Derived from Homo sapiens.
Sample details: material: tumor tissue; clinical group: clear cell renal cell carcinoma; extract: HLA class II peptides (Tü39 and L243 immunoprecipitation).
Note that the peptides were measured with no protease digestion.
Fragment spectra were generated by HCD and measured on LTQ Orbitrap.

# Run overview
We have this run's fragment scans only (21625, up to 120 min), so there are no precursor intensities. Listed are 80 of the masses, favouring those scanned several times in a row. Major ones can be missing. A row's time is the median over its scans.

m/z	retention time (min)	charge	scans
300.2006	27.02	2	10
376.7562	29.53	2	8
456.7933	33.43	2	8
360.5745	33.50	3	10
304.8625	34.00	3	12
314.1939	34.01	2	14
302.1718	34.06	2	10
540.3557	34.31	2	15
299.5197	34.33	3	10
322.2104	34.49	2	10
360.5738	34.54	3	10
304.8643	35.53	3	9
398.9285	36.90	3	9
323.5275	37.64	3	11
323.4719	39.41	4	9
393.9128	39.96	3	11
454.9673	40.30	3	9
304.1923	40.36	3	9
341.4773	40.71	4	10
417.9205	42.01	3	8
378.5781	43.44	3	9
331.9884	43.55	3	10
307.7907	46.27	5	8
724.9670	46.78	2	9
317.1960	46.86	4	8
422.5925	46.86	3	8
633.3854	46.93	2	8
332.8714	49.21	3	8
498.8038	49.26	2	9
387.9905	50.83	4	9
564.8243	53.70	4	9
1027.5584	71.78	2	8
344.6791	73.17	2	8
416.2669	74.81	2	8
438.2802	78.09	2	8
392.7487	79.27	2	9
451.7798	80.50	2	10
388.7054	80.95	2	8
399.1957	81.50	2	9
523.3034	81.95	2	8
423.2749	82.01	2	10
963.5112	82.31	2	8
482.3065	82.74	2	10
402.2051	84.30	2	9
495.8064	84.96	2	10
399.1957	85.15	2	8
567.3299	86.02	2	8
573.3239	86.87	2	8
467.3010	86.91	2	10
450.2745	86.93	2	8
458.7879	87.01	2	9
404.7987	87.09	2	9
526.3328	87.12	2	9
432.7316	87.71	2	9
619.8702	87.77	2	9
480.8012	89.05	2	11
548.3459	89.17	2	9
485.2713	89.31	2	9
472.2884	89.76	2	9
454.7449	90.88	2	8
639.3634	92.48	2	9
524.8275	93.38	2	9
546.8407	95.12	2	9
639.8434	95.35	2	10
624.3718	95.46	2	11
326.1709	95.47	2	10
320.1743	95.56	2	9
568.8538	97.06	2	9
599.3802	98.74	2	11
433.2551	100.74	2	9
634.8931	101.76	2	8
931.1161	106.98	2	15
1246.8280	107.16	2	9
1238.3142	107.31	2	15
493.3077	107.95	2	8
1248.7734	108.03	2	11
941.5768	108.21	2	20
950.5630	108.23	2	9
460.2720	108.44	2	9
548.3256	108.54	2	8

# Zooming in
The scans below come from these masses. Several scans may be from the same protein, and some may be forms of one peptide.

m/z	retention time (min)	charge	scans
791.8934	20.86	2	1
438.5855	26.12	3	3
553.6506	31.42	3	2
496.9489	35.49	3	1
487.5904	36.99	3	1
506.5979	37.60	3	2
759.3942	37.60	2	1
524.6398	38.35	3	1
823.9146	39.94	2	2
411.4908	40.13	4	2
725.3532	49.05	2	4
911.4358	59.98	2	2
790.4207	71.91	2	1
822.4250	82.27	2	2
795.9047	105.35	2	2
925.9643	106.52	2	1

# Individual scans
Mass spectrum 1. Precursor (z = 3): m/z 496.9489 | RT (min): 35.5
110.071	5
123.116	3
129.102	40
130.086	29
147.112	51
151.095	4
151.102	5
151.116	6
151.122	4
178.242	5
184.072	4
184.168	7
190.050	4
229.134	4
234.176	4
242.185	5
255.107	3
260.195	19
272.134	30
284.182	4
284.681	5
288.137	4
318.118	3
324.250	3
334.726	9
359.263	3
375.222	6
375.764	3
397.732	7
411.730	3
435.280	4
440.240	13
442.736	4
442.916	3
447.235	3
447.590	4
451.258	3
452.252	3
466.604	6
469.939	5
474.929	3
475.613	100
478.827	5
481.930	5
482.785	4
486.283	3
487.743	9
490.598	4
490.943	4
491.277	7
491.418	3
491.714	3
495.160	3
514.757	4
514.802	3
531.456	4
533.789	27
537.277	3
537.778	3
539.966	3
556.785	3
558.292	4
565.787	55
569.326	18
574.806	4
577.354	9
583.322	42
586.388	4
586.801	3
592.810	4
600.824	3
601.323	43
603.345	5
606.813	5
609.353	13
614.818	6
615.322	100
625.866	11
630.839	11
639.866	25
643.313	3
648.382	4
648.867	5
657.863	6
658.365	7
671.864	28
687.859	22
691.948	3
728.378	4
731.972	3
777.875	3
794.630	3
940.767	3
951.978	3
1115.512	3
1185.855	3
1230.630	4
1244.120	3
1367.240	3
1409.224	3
Annotated peaks:
- y1, 147.11
- y2, 260.20
- y3, 359.26
- y6, 586.39
- y11(2+), 609.35
- b2, 272.13
- b4(2+), 288.14
- b8(2+), 487.74
- b9(2+), 537.28
- b10(2+), 565.79
- b11(2+), 615.32
- b12(2+), 671.86
- y1-H2O, 129.10
- y1-NH3, 130.09
- y2-H2O, 242.19
- y11-CH4SO(2+), 577.35
- y12-H2O(2+), 657.86
- b2-NH3, 255.11
- b10-H2O(2+), 556.79
- b11-NH3(2+), 606.81
- precursor-CH4SO(3+), 475.61
- precursor-H2O(3+), 490.94
- b9(2+) isotope, 537.78
- y12-H2O(2+) isotope, 658.37
Likeliest peptide: RDM[Oxidation]RQTVAVGVIK (confidence 99%)
Source protein: Elongation factor 1-alpha 1 (EEF1A1, P68104) (or a close relative)

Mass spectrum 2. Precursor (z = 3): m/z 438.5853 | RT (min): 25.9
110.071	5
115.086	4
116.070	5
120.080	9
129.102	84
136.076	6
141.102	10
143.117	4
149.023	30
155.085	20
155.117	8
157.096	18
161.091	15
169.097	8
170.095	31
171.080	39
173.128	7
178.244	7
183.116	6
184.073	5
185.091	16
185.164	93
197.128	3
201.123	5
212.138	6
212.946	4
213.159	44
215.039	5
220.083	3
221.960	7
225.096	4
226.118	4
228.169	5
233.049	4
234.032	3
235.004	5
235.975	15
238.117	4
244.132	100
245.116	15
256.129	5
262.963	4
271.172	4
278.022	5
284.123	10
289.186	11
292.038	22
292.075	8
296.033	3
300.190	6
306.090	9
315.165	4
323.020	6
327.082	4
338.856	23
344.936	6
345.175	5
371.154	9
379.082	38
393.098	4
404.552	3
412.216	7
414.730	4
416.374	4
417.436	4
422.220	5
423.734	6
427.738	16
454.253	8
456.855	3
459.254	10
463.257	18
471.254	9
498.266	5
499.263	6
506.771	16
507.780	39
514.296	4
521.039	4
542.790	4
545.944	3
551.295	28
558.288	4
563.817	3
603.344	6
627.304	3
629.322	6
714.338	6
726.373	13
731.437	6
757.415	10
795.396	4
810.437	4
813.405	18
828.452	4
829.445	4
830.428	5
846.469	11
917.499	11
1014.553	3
Annotated peaks:
- y2, 161.09
- y3, 289.19
- y6, 603.34
- y7, 731.44
- y8, 846.47
- y8(2+), 423.73
- y9, 917.50
- y9(2+), 459.25
- y10, 1014.55
- y10(2+), 507.78
- y10(3+), 338.86
- y11(2+), 551.30
- b2, 213.16
- b3, 300.19
- y3-H2O, 271.17
- y8-H2O, 828.45
- y8-NH3, 829.45
- y8-H2O(2+), 414.73
- y10-NH3(2+), 499.26
- a2, 185.16
- internal SPA-H2O, 238.12
- internal SPA, 256.13
- internal PAD, 284.12
- internal ADK, 315.17
- internal DKT, 345.18
- internal SPAD, 371.15
- internal PADK, 412.22
- internal PADKTN, 627.30
Likeliest peptide: VLSPADKTNVKAA (confidence 99%)
Source protein: Hemoglobin subunit alpha (HBA1, P69905) (or a close relative)

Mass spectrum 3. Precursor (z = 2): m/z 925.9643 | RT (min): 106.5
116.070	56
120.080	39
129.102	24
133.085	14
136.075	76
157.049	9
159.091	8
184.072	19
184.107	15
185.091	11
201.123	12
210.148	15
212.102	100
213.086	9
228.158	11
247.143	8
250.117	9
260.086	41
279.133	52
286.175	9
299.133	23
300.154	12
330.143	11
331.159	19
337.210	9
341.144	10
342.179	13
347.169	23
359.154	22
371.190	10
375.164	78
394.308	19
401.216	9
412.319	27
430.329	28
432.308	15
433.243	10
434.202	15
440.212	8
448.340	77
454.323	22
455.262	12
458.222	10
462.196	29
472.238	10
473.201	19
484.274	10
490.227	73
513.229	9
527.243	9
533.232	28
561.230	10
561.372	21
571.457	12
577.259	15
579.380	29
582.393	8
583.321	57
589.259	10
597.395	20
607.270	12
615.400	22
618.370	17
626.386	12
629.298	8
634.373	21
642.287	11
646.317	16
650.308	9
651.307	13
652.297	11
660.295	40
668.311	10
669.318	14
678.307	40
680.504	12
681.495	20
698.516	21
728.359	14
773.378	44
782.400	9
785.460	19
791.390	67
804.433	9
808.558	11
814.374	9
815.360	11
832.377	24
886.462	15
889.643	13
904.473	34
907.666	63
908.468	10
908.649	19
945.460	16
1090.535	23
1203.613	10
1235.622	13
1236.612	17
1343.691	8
Annotated peaks:
- y1, 116.07
- y2, 279.13
- y4, 490.23
- y5, 577.26
- b3, 260.09
- b4, 359.15
- b6, 607.27
- b7, 678.31
- b8, 791.39
- b9, 904.47
- b11, 1090.54
- b12, 1203.61
- y3-H2O, 375.16
- y4-NH3, 473.20
- b4-H2O, 341.14
- b6-H2O, 589.26
- b7-H2O, 660.30
- b8-H2O, 773.38
- b9-H2O, 886.46
- a4, 331.16
- a7, 650.31
- internal TAL, 286.18
- internal SPN, 299.13
- internal IGE, 300.15
- internal GEIA, 371.19
- internal FTAL, 433.24
- internal SPNY, 462.20
- immonium F, 120.08
- immonium Y, 136.08
Likeliest peptide: SGDVFTALIGEIASPNYP (confidence 99%)
Source protein: Complement C1s subcomponent (C1S, P09871)

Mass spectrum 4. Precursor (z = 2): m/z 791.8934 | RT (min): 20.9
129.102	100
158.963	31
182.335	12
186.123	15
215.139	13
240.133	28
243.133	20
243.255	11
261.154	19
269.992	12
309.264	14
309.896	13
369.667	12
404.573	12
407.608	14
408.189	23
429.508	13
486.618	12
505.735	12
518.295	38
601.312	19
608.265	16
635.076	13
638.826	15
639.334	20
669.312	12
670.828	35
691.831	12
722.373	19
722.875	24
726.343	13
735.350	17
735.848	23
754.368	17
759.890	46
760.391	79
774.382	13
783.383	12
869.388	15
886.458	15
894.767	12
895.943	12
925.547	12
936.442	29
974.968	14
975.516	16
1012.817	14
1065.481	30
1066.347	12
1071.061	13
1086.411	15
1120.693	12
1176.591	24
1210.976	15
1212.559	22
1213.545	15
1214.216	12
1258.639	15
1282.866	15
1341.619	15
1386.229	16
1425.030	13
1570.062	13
Annotated peaks:
- y3, 261.15
- y4, 408.19
- y6, 608.27
- y9, 936.44
- y10, 1065.48
- y11, 1212.56
- y12(2+), 670.83
- y13(2+), 735.35
- b2, 243.13
- b4, 518.30
- b8, 975.52
- b13(2+), 754.37
- y2-H2O, 186.12
- y12-CH4SO(2+), 638.83
- y13-H2O(2+), 726.34
- b7-H2O, 886.46
- b11-CH4SO, 1258.64
- a2, 215.14
- precursor-CH4SO(2+), 759.89
- precursor-NH3(2+), 783.38
- y12-CH4SO(2+) isotope, 639.33
- y13(2+) isotope, 735.85
- precursor-CH4SO(2+) isotope, 760.39
- y11 isotope, 1213.55
Likeliest peptide: IEKFEKEAAEM[Oxidation]GKG (confidence 99%)
Source protein: Elongation factor 1-alpha 1 (EEF1A1, P68104) (or a close relative)

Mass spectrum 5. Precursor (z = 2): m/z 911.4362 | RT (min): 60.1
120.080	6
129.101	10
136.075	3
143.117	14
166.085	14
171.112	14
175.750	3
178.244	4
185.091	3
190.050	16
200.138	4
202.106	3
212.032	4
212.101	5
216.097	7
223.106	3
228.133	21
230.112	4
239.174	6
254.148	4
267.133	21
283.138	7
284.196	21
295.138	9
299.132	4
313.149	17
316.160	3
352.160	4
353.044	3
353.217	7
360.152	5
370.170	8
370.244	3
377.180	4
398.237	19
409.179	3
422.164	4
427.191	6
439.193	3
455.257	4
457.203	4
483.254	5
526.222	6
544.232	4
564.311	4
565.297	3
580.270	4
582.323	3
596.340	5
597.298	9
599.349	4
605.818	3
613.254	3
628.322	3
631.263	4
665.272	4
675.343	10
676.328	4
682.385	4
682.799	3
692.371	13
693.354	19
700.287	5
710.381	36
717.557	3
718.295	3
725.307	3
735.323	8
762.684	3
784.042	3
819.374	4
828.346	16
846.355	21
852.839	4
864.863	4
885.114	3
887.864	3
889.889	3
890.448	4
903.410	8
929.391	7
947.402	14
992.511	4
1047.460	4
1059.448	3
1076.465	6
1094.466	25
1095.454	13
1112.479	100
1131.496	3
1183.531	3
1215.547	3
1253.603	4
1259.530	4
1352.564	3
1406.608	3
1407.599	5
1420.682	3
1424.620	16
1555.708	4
Annotated peaks:
- y1, 166.09
- y2, 267.13
- y11, 1112.48
- y14, 1424.62
- b2, 171.11
- b3, 284.20
- b4, 398.24
- b6, 582.32
- b7, 710.38
- b10, 992.51
- b13, 1253.60
- y3-H2O, 377.18
- y7-H2O, 725.31
- y11-H2O, 1094.47
- y11-NH3, 1095.45
- y14-H2O, 1406.61
- y14-NH3, 1407.60
- b6-H2O, 564.31
- b6-NH3, 565.30
- b7-H2O, 692.37
- b7-NH3, 693.35
- a2, 143.12
- a4, 370.24
- a7, 682.39
- internal PS, 185.09
- internal LN-CO, 200.14
- internal NP, 212.10
- internal SQ, 216.10
- internal LN, 228.13
- internal QT, 230.11
- internal QPG, 283.14
- internal PSQ-H2O, 295.14
- internal NPS, 299.13
- internal PSQ, 313.15
- internal GQSS, 360.15
- internal SQPG, 370.17
- internal NPSQ, 427.19
- internal PGQSS, 457.20
- internal PGQSSS, 544.23
- immonium F, 120.08
Likeliest peptide: GILNPSQPGQSSSSSQTF (confidence 99%)
Source protein: Corneodesmosin (CDSN, Q15517), a common contaminant

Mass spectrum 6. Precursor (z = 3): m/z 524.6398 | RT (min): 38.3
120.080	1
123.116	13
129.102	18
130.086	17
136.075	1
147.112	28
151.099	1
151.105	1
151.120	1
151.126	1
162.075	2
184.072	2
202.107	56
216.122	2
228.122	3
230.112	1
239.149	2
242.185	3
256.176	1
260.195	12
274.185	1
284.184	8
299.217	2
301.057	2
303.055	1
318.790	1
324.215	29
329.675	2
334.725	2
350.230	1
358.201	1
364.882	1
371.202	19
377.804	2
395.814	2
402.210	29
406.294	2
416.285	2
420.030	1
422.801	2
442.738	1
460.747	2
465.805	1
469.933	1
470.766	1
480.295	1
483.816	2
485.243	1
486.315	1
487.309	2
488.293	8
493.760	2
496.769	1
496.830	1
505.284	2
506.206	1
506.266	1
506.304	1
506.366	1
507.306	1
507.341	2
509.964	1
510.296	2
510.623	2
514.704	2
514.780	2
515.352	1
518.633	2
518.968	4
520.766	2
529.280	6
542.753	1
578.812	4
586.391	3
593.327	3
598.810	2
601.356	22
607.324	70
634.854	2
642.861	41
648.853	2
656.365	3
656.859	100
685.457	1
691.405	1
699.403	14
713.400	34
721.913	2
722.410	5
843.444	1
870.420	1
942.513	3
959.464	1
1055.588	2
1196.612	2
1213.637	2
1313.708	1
Relative to scan 1, the neutral mass is about 83.07 Da heavier. Shared peaks include that scan's y1, y2 and y6. Moved by the same mass, divided by the ion's charge: that scan's b4(2+) to 329.68 (b5(2+) here), b8(2+) to 529.28 (b9(2+) here), b9(2+) to 578.81 (b10(2+) here), b10(2+) to 607.32 (b11(2+) here), b11(2+) to 656.86 (b12(2+) here).
Annotated peaks:
- y1, 147.11
- y2, 260.20
- y4, 416.29
- y5, 515.35
- y6, 586.39
- y7, 685.46
- y11(2+), 601.36
- b2, 256.18
- b3, 371.20
- b5(2+), 329.68
- b8(2+), 493.76
- b9(2+), 529.28
- b10(2+), 578.81
- b11, 1213.64
- b11(2+), 607.32
- b12(2+), 656.86
- b13(2+), 713.40
- y1-H2O, 129.10
- y1-NH3, 130.09
- y2-H2O, 242.19
- b2-NH3, 239.15
- b2-NH3(2+), 120.08
- b7-NH3, 870.42
- b8-NH3(2+), 485.24
- b9-NH3(2+), 520.77
- b11-NH3, 1196.61
- b11-NH3(2+), 598.81
- precursor-H2O(3+), 518.63
- internal QT, 230.11
Likeliest peptide: VRDMRQTVAVGVIK (confidence 99%)
Source protein: Elongation factor 1-alpha 1 (EEF1A1, P68104) (or a close relative)

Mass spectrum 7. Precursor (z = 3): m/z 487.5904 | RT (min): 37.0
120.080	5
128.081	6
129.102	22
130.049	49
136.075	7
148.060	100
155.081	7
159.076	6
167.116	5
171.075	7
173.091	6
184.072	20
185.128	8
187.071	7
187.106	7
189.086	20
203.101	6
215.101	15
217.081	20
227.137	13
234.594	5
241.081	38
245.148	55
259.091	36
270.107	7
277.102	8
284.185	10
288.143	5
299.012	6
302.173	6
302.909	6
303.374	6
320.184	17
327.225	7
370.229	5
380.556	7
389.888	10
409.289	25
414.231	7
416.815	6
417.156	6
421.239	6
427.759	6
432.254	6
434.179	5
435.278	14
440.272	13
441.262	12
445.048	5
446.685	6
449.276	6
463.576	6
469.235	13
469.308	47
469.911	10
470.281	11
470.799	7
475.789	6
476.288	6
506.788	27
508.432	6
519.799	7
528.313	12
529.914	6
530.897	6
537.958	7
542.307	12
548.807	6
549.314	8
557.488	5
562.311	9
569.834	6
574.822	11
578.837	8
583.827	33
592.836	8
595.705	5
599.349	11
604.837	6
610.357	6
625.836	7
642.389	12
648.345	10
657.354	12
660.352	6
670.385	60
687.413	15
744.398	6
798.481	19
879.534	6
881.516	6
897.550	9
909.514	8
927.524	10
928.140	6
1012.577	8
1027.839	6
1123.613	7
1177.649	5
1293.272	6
Annotated peaks:
- y1, 148.06
- y2, 277.10
- b2, 217.08
- b5, 599.35
- b6, 670.39
- b7, 798.48
- b8, 897.55
- b8(2+), 449.28
- b9, 1012.58
- b9(2+), 506.79
- b10(2+), 542.31
- b11(2+), 592.84
- b12(2+), 657.35
- y1-H2O, 130.05
- y2-H2O, 259.09
- b4-NH3, 469.24
- b8-H2O, 879.53
- b8-H2O(2+), 440.27
- b11-H2O(2+), 583.83
- b12-H2O(2+), 648.35
- a2, 189.09
- a3, 302.17
- a6, 642.39
- internal AKVD, 414.23
- internal DATE, 417.16
Likeliest peptide: SEIRLAKVDATEE (confidence 99%)
Source protein: Protein disulfide-isomerase (P4HB, P07237)

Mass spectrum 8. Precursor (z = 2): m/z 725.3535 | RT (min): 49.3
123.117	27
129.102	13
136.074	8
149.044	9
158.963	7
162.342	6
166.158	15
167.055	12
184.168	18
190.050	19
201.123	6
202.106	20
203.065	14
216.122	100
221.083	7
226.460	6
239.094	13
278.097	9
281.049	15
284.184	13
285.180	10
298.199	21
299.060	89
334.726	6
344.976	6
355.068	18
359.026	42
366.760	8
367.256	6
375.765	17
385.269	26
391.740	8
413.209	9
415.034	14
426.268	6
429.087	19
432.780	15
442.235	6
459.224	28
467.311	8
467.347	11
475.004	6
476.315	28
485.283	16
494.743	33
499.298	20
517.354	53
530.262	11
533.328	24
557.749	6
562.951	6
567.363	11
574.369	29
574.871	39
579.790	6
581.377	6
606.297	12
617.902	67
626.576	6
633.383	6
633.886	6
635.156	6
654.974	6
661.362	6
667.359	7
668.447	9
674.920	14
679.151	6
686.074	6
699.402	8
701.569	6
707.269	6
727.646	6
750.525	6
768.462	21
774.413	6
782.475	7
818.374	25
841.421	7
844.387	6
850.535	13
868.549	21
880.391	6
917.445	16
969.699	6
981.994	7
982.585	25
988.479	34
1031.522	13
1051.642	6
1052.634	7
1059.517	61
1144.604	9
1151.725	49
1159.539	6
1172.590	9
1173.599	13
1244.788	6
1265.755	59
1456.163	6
Annotated peaks:
- y3, 278.10
- b6, 606.30
- b8, 818.37
- b9, 917.45
- b9(2+), 459.22
- b10, 988.48
- b10(2+), 494.74
- b11, 1059.52
- b11(2+), 530.26
- b12, 1172.59
- a11, 1031.52
- a12, 1144.60
- immonium Y, 136.07
Likeliest peptide: ASGRAYPDVAALSDG (confidence 90%)
Source protein: Tripeptidyl-peptidase 1 (TPP1, O14773)

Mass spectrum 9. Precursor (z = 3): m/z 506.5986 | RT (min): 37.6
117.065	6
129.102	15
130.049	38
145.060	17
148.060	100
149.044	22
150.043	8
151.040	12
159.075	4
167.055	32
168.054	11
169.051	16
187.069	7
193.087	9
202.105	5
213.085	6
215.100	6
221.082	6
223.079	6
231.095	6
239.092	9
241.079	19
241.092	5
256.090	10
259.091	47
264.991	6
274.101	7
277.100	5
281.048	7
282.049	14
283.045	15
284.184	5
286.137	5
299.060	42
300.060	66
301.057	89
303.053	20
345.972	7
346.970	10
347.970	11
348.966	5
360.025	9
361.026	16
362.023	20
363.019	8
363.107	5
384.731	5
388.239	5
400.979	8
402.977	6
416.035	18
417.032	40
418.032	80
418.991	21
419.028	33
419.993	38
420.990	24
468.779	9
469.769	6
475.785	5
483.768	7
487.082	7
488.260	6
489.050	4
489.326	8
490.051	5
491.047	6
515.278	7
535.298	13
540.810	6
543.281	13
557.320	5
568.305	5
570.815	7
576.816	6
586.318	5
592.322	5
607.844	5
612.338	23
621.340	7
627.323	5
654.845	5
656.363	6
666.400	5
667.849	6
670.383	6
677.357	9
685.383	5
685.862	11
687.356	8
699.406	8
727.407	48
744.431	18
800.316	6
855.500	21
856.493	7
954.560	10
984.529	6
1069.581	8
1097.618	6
Compared with scan 7, this peptide measures about 57.02 Da heavier. Recurring here: scan 7's y1 and y2. Moved by the same mass: that scan's b2 to 274.10 (b3 here), b5 to 656.36 (b6 here), b6 to 727.41 (b7 here), b7 to 855.50 (b8 here), b8 to 954.56 (b9 here).
Annotated peaks:
- y1, 148.06
- y2, 277.10
- y9(2+), 488.26
- y12(2+), 687.36
- b2, 145.06
- b3, 274.10
- b5, 543.28
- b6, 656.36
- b7, 727.41
- b8, 855.50
- b9, 954.56
- b10, 1069.58
- b10(2+), 535.30
- b11(2+), 570.82
- b12(2+), 621.34
- b13(2+), 685.86
- y1-H2O, 130.05
- y2-H2O, 259.09
- b3-H2O, 256.09
- b9-H2O(2+), 468.78
- b12-H2O(2+), 612.34
- b13-NH3(2+), 677.36
- a2, 117.07
- a7, 699.41
- internal VDA, 286.14
- b8 isotope, 856.49
Likeliest peptide: GSEIRLAKVDATEE (confidence 99%)
Source protein: Protein disulfide-isomerase (P4HB, P07237)

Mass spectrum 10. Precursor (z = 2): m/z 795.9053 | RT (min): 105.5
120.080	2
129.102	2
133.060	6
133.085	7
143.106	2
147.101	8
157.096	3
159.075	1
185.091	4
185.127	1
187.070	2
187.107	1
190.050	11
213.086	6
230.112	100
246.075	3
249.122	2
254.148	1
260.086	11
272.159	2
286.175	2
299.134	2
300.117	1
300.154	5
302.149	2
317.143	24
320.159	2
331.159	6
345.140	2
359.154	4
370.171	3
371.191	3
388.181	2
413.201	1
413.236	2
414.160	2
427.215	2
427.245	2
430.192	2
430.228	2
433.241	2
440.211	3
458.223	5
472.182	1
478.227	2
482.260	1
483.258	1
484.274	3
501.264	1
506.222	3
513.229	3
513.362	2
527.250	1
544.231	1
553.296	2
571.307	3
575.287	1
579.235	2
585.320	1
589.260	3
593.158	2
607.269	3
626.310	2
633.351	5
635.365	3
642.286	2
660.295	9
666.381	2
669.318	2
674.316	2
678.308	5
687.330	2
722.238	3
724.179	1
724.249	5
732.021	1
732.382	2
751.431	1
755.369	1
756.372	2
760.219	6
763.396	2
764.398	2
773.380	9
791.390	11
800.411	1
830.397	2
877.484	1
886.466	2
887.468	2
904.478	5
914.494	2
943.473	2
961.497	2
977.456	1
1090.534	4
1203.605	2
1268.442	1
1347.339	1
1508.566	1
Compared with scan 3, the neutral mass is about 260.12 Da lighter. Shared peaks include that scan's b3, b4, b6, b7, b8, b9 and b11. Shifted by that mass: scan 3's y4 to 230.11 (y2 here), y5 to 317.14 (y3 here).
Annotated peaks:
- y1, 133.06
- y2, 230.11
- y3, 317.14
- y4, 388.18
- y5, 501.26
- y7, 687.33
- y8, 800.41
- b3, 260.09
- b4, 359.15
- b5, 506.22
- b6, 607.27
- b7, 678.31
- b8, 791.39
- b9, 904.48
- b10, 961.50
- b11, 1090.53
- y2-NH3, 213.09
- y3-H2O, 299.13
- y3-NH3, 300.12
- y4-H2O, 370.17
- y5-H2O, 483.26
- y7-H2O, 669.32
- b6-H2O, 589.26
- b7-H2O, 660.30
- b8-H2O, 773.38
- b9-H2O, 886.47
- a4, 331.16
- a5, 478.23
- a8, 763.40
- internal SP-CO, 157.10
- internal AS, 159.08
- internal SP, 185.09
- internal AL, 185.13
- internal GE, 187.07
- internal FT, 249.12
- internal IAS-H2O, 254.15
- internal IAS, 272.16
- internal TAL, 286.18
- internal IGE, 300.15
- internal FTA-H2O, 302.15
- internal FTA, 320.16
- internal GEIA, 371.19
- internal LIGE, 413.24
- internal FTAL, 433.24
- immonium F, 120.08
- b9-H2O isotope, 887.47
Likeliest peptide: SGDVFTALIGEIASPN (confidence 99%)
Source protein: Complement C1s subcomponent (C1S, P09871)

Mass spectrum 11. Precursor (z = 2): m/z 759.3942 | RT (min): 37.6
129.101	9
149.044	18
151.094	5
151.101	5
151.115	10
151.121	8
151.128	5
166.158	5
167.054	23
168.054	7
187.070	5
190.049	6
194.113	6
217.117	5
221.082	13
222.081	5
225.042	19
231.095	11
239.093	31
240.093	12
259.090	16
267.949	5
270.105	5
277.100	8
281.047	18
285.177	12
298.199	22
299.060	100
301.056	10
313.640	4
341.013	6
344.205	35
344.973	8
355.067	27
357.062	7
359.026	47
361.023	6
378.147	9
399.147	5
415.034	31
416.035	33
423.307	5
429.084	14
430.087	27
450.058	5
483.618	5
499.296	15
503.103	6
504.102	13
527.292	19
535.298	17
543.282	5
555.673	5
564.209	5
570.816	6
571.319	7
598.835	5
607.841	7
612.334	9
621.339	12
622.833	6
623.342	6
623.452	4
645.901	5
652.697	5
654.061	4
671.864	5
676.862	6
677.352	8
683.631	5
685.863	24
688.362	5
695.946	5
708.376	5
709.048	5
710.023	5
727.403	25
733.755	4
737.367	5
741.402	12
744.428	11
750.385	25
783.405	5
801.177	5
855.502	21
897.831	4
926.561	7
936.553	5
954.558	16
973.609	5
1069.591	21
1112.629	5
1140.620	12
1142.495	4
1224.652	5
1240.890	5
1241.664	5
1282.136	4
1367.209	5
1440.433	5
Same neutral mass as scan 9, in a different charge state and at about the same time. Recurring here: that scan's b8, b9, b10, b10(2+), b11(2+), b12(2+), b13(2+) and y2.
Annotated peaks:
- y2, 277.10
- y3, 378.15
- y5, 564.21
- y11(2+), 622.83
- b5, 543.28
- b7, 727.40
- b8, 855.50
- b9, 954.56
- b10, 1069.59
- b10(2+), 535.30
- b11, 1140.62
- b11(2+), 570.82
- b12, 1241.66
- b12(2+), 621.34
- b13(2+), 685.86
- y2-H2O, 259.09
- b9-H2O, 936.55
- b12-NH3, 1224.65
- b12-H2O(2+), 612.33
- b13-H2O(2+), 676.86
- b13-NH3(2+), 677.35
- a9, 926.56
- a11, 1112.63
- precursor-H2O(2+), 750.39
- b11(2+) isotope, 571.32
- y11(2+) isotope, 623.34
Likeliest peptide: GSEIRLAKVDATEE (confidence 99%)
Source protein: Protein disulfide-isomerase (P4HB, P07237)

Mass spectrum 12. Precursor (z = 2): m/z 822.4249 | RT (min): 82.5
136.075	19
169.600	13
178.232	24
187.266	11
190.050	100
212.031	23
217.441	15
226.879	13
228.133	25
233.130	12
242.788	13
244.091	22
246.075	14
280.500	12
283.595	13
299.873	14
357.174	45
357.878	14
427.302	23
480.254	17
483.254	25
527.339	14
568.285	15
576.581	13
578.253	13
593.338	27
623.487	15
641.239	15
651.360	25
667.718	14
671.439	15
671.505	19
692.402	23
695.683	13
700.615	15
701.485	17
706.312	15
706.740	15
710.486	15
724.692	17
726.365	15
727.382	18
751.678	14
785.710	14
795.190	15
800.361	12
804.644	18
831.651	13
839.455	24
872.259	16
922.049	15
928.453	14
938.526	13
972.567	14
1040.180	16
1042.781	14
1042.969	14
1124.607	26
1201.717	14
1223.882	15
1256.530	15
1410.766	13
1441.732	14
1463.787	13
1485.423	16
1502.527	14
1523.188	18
Annotated peaks:
- y4, 483.25
- y7, 726.37
- y8, 839.46
- y9, 938.53
- y10, 1124.61
- b2, 228.13
- b3, 357.17
- b5, 706.31
- immonium Y, 136.08
Likeliest peptide: INEYWVLTAAHVVE (confidence 99%)
Source protein: Complement C1s subcomponent (C1S, P09871)

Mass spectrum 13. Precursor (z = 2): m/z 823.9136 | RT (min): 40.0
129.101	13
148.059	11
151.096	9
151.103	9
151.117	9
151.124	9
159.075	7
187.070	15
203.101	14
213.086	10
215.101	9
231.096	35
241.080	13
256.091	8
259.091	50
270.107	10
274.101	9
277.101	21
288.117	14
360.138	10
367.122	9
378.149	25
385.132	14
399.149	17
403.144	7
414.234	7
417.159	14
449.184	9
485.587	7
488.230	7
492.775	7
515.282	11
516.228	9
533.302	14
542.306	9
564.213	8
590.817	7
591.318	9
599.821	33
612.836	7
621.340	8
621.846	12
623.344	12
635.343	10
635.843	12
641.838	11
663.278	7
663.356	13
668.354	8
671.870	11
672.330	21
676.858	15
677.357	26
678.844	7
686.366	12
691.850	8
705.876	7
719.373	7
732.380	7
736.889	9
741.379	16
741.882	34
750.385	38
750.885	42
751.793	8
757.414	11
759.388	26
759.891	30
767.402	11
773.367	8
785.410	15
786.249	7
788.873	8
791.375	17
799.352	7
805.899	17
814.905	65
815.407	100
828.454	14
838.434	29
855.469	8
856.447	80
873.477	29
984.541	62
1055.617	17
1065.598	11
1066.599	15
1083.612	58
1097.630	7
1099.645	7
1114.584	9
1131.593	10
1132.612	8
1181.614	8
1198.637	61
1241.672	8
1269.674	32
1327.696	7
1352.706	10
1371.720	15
Against scan 9, the neutral mass is about 129.04 Da heavier. Recurring here: that scan's y1 and y2. Shifted by that mass: that scan's b2 to 274.10 (b3 here), b3 to 403.14 (b4 here), b5 to 672.33 (b6 here), b6 to 785.41 (b7 here), b7 to 856.45 (b8 here).
Annotated peaks:
- y1, 148.06
- y2, 277.10
- y3, 378.15
- y4, 449.18
- y5, 564.21
- y6, 663.28
- y7, 791.38
- y10, 1131.59
- y14(2+), 759.39
- b2, 187.07
- b3, 274.10
- b4, 403.14
- b5, 516.23
- b6, 672.33
- b7, 785.41
- b8, 856.45
- b9, 984.54
- b9(2+), 492.78
- b10, 1083.61
- b10(2+), 542.31
- b11, 1198.64
- b11(2+), 599.82
- b12, 1269.67
- b12(2+), 635.34
- b14(2+), 750.39
- y2-H2O, 259.09
- y3-H2O, 360.14
- y7-H2O, 773.37
- y12-NH3(2+), 678.84
- b3-H2O, 256.09
- b4-H2O, 385.13
- b7-H2O, 767.40
- b8-H2O, 838.43
- b10-H2O, 1065.60
- b10-H2O(2+), 533.30
- b11-NH3, 1181.61
- b11-H2O(2+), 590.82
- b13-H2O, 1352.71
- b13-H2O(2+), 676.86
- b13-NH3(2+), 677.36
- b14-H2O(2+), 741.38
- a2, 159.08
- a5, 488.23
- a7, 757.41
- a8, 828.45
- a10, 1055.62
- a12, 1241.67
- precursor-H2O(2+), 814.91
- internal TE-CO, 203.10
- internal TE-H2O, 213.09
- internal VD, 215.10
- internal TE, 231.10
- internal DAT-H2O, 270.11
- internal DAT, 288.12
- internal AKVD, 414.23
- internal DATE, 417.16
- b11-H2O(2+) isotope, 591.32
- b12(2+) isotope, 635.84
- b14(2+) isotope, 750.89
- y14(2+) isotope, 759.89
- precursor-H2O(2+) isotope, 815.41
- y10 isotope, 1132.61
Likeliest peptide: EGSEIRLAKVDATEE (confidence 99%)
Source protein: Protein disulfide-isomerase (P4HB, P07237)

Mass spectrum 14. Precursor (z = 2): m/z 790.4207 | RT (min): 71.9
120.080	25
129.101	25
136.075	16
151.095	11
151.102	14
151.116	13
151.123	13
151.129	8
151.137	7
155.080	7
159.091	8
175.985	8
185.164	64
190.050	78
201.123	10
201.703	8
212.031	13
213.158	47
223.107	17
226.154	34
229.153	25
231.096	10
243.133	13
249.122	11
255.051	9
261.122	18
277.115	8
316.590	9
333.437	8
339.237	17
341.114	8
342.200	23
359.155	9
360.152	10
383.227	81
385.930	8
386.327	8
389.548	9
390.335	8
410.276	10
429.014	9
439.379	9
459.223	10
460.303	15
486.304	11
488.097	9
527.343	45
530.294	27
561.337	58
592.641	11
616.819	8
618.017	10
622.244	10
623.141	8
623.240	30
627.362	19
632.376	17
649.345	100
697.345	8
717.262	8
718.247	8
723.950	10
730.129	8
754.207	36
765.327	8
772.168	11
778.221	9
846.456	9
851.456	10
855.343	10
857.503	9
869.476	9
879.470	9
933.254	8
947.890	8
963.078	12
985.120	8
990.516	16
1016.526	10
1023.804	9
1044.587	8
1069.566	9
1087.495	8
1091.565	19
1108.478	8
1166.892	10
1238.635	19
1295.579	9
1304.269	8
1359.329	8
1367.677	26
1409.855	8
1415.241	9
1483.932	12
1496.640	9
Annotated peaks:
- y2, 223.11
- y5, 561.34
- y6, 632.38
- y9, 990.52
- y10, 1091.57
- y11, 1238.64
- y12, 1367.68
- b2, 213.16
- b3, 342.20
- a2, 185.16
- internal PKI, 339.24
- internal TEQ, 359.16
- internal APKI, 410.28
- internal PKIF, 486.30
- immonium F, 120.08
Likeliest peptide: VIEFTEQTAPKIFG (confidence 99%)
Source protein: Protein disulfide-isomerase (P4HB, P07237)

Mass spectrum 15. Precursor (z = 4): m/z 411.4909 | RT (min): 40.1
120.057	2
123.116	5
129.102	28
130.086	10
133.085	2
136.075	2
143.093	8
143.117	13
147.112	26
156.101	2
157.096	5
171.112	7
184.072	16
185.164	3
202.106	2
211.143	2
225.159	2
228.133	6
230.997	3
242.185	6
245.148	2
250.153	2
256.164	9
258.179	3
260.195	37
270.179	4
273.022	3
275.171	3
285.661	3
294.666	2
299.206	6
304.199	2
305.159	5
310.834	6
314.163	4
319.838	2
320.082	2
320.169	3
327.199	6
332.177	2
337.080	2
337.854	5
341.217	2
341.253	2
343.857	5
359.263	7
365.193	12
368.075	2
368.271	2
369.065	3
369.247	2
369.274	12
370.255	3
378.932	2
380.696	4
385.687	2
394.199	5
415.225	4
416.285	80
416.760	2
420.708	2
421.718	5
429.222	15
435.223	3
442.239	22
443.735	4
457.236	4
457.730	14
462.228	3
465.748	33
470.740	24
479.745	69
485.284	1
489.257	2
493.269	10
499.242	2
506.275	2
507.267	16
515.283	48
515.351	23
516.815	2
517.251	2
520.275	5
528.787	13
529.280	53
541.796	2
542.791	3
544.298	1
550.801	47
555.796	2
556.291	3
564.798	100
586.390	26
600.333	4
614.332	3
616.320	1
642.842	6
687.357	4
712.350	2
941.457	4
Against scan 6, the neutral mass is about 71.04 Da heavier. Shared peaks include scan 6's y1, y2, y4, y5 and y6. Moved by the same mass, divided by the ion's charge: scan 6's b3 to 442.24 (b4 here), b5(2+) to 365.19 (b6(2+) here), b8(2+) to 529.28 (b9(2+) here), b9(2+) to 564.80 (b10(2+) here), b10(2+) to 614.33 (b11(2+) here).
Annotated peaks:
- y1, 147.11
- y2, 260.20
- y3, 359.26
- y4, 416.29
- y5, 515.35
- y5(2+), 258.18
- y6, 586.39
- b2, 171.11
- b4, 442.24
- b6(2+), 365.19
- b7(2+), 429.22
- b8(2+), 479.75
- b8(3+), 320.17
- b9(2+), 529.28
- b10(2+), 564.80
- b11(2+), 614.33
- b12(2+), 642.84
- y1-H2O, 129.10
- y1-NH3, 130.09
- y2-H2O, 242.19
- y3-H2O, 341.25
- b6-NH3, 712.35
- b7-NH3(2+), 420.71
- b8-NH3, 941.46
- b8-H2O(2+), 470.74
- b9-H2O(2+), 520.28
- b10-H2O(2+), 555.80
- a2, 143.12
- internal VG, 157.10
- internal AVG, 228.13
- internal VGV, 256.16
- internal VAV, 270.18
- internal VAVG, 327.20
- internal VGVI, 369.25
- internal RQTV, 485.28
- internal MRQT, 517.25
Likeliest peptide: AVRDMRQTVAVGVIK (confidence 99%)
Source protein: Elongation factor 1-alpha 1 (EEF1A1, P68104) (or a close relative)

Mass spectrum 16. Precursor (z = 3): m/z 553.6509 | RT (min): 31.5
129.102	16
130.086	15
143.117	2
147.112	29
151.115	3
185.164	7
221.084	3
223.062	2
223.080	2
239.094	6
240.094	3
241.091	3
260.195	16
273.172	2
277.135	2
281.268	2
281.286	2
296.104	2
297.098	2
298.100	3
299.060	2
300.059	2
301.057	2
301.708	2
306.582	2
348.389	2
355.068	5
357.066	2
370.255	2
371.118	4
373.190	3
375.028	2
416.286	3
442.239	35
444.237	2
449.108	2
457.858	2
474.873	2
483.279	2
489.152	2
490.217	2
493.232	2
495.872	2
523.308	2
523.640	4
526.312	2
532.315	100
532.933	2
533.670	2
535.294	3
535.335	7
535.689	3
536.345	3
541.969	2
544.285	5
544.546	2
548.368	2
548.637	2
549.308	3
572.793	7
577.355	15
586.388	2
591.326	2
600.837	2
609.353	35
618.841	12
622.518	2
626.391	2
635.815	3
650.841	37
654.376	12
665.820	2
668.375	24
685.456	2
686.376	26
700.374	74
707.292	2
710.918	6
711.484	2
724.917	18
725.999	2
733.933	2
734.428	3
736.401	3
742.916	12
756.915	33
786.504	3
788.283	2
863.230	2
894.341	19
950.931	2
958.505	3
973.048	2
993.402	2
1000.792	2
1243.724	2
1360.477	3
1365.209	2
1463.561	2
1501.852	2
Relative to scan 15, this peptide measures about 16.00 Da heavier. Shared peaks include that scan's b4, y1, y2, y4 and y6. Moved by the same mass, divided by the ion's charge: that scan's b6(2+) to 373.19, b10(2+) to 572.79, b12(2+) to 650.84.
Annotated peaks:
- y1, 147.11
- y2, 260.20
- y4, 416.29
- y6, 586.39
- y7, 685.46
- y8, 786.50
- y11(2+), 609.35
- b4, 442.24
- b6(2+), 373.19
- b10(2+), 572.79
- b12(2+), 650.84
- b13(2+), 700.37
- b14(2+), 756.92
- y1-H2O, 129.10
- y1-NH3, 130.09
- y11-CH4SO(2+), 577.36
- y11-NH3(2+), 600.84
- y13-NH3(2+), 736.40
- a2, 143.12
- precursor-CH4SO(3+), 532.32
Likeliest peptide: AVRDM[Oxidation]RQTVAVGVIK (confidence 99%)
Source protein: Elongation factor 1-alpha 1 (EEF1A1, P68104) (or a close relative)

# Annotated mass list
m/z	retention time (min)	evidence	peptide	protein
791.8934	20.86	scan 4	IEKFEKEAAEM[Oxidation]GKG	EEF1A1 (or a close relative)
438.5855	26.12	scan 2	VLSPADKTNVKAA	HBA1 (or a close relative)
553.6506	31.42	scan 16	AVRDM[Oxidation]RQTVAVGVIK	EEF1A1 (or a close relative)
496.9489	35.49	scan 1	RDM[Oxidation]RQTVAVGVIK	EEF1A1 (or a close relative)
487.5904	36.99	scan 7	SEIRLAKVDATEE	P4HB
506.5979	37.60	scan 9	GSEIRLAKVDATEE	P4HB
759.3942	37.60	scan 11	GSEIRLAKVDATEE	P4HB
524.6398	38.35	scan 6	VRDMRQTVAVGVIK	EEF1A1 (or a close relative)
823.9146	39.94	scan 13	EGSEIRLAKVDATEE	P4HB
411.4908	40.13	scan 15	AVRDMRQTVAVGVIK	EEF1A1 (or a close relative)
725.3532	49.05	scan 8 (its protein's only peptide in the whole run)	ASGRAYPDVAALSDG	TPP1 (rests on one peptide)
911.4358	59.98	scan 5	GILNPSQPGQSSSSSQTF	CDSN, a contaminant
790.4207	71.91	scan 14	VIEFTEQTAPKIFG	P4HB
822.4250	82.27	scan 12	INEYWVLTAAHVVE	C1S
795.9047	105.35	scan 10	SGDVFTALIGEIASPN	C1S
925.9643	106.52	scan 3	SGDVFTALIGEIASPNYP	C1S

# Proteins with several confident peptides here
- Scans 1, 4, 6, 15 and 16: 4 peptides of Elongation factor 1-alpha 1 (EEF1A1, P68104). These scans cover residues 39-52 and 425-439 of its 462 residues. Each could also come from a close relative.
- Scans 3, 10 and 12: 3 peptides of Complement C1s subcomponent (C1S, P09871). These scans cover residues 176-193 and 465-478 of its 688 residues.
- Scans 7, 9, 11, 13 and 14: 4 peptides of Protein disulfide-isomerase (P4HB, P07237). These scans cover residues 73-87 and 237-250 of its 508 residues.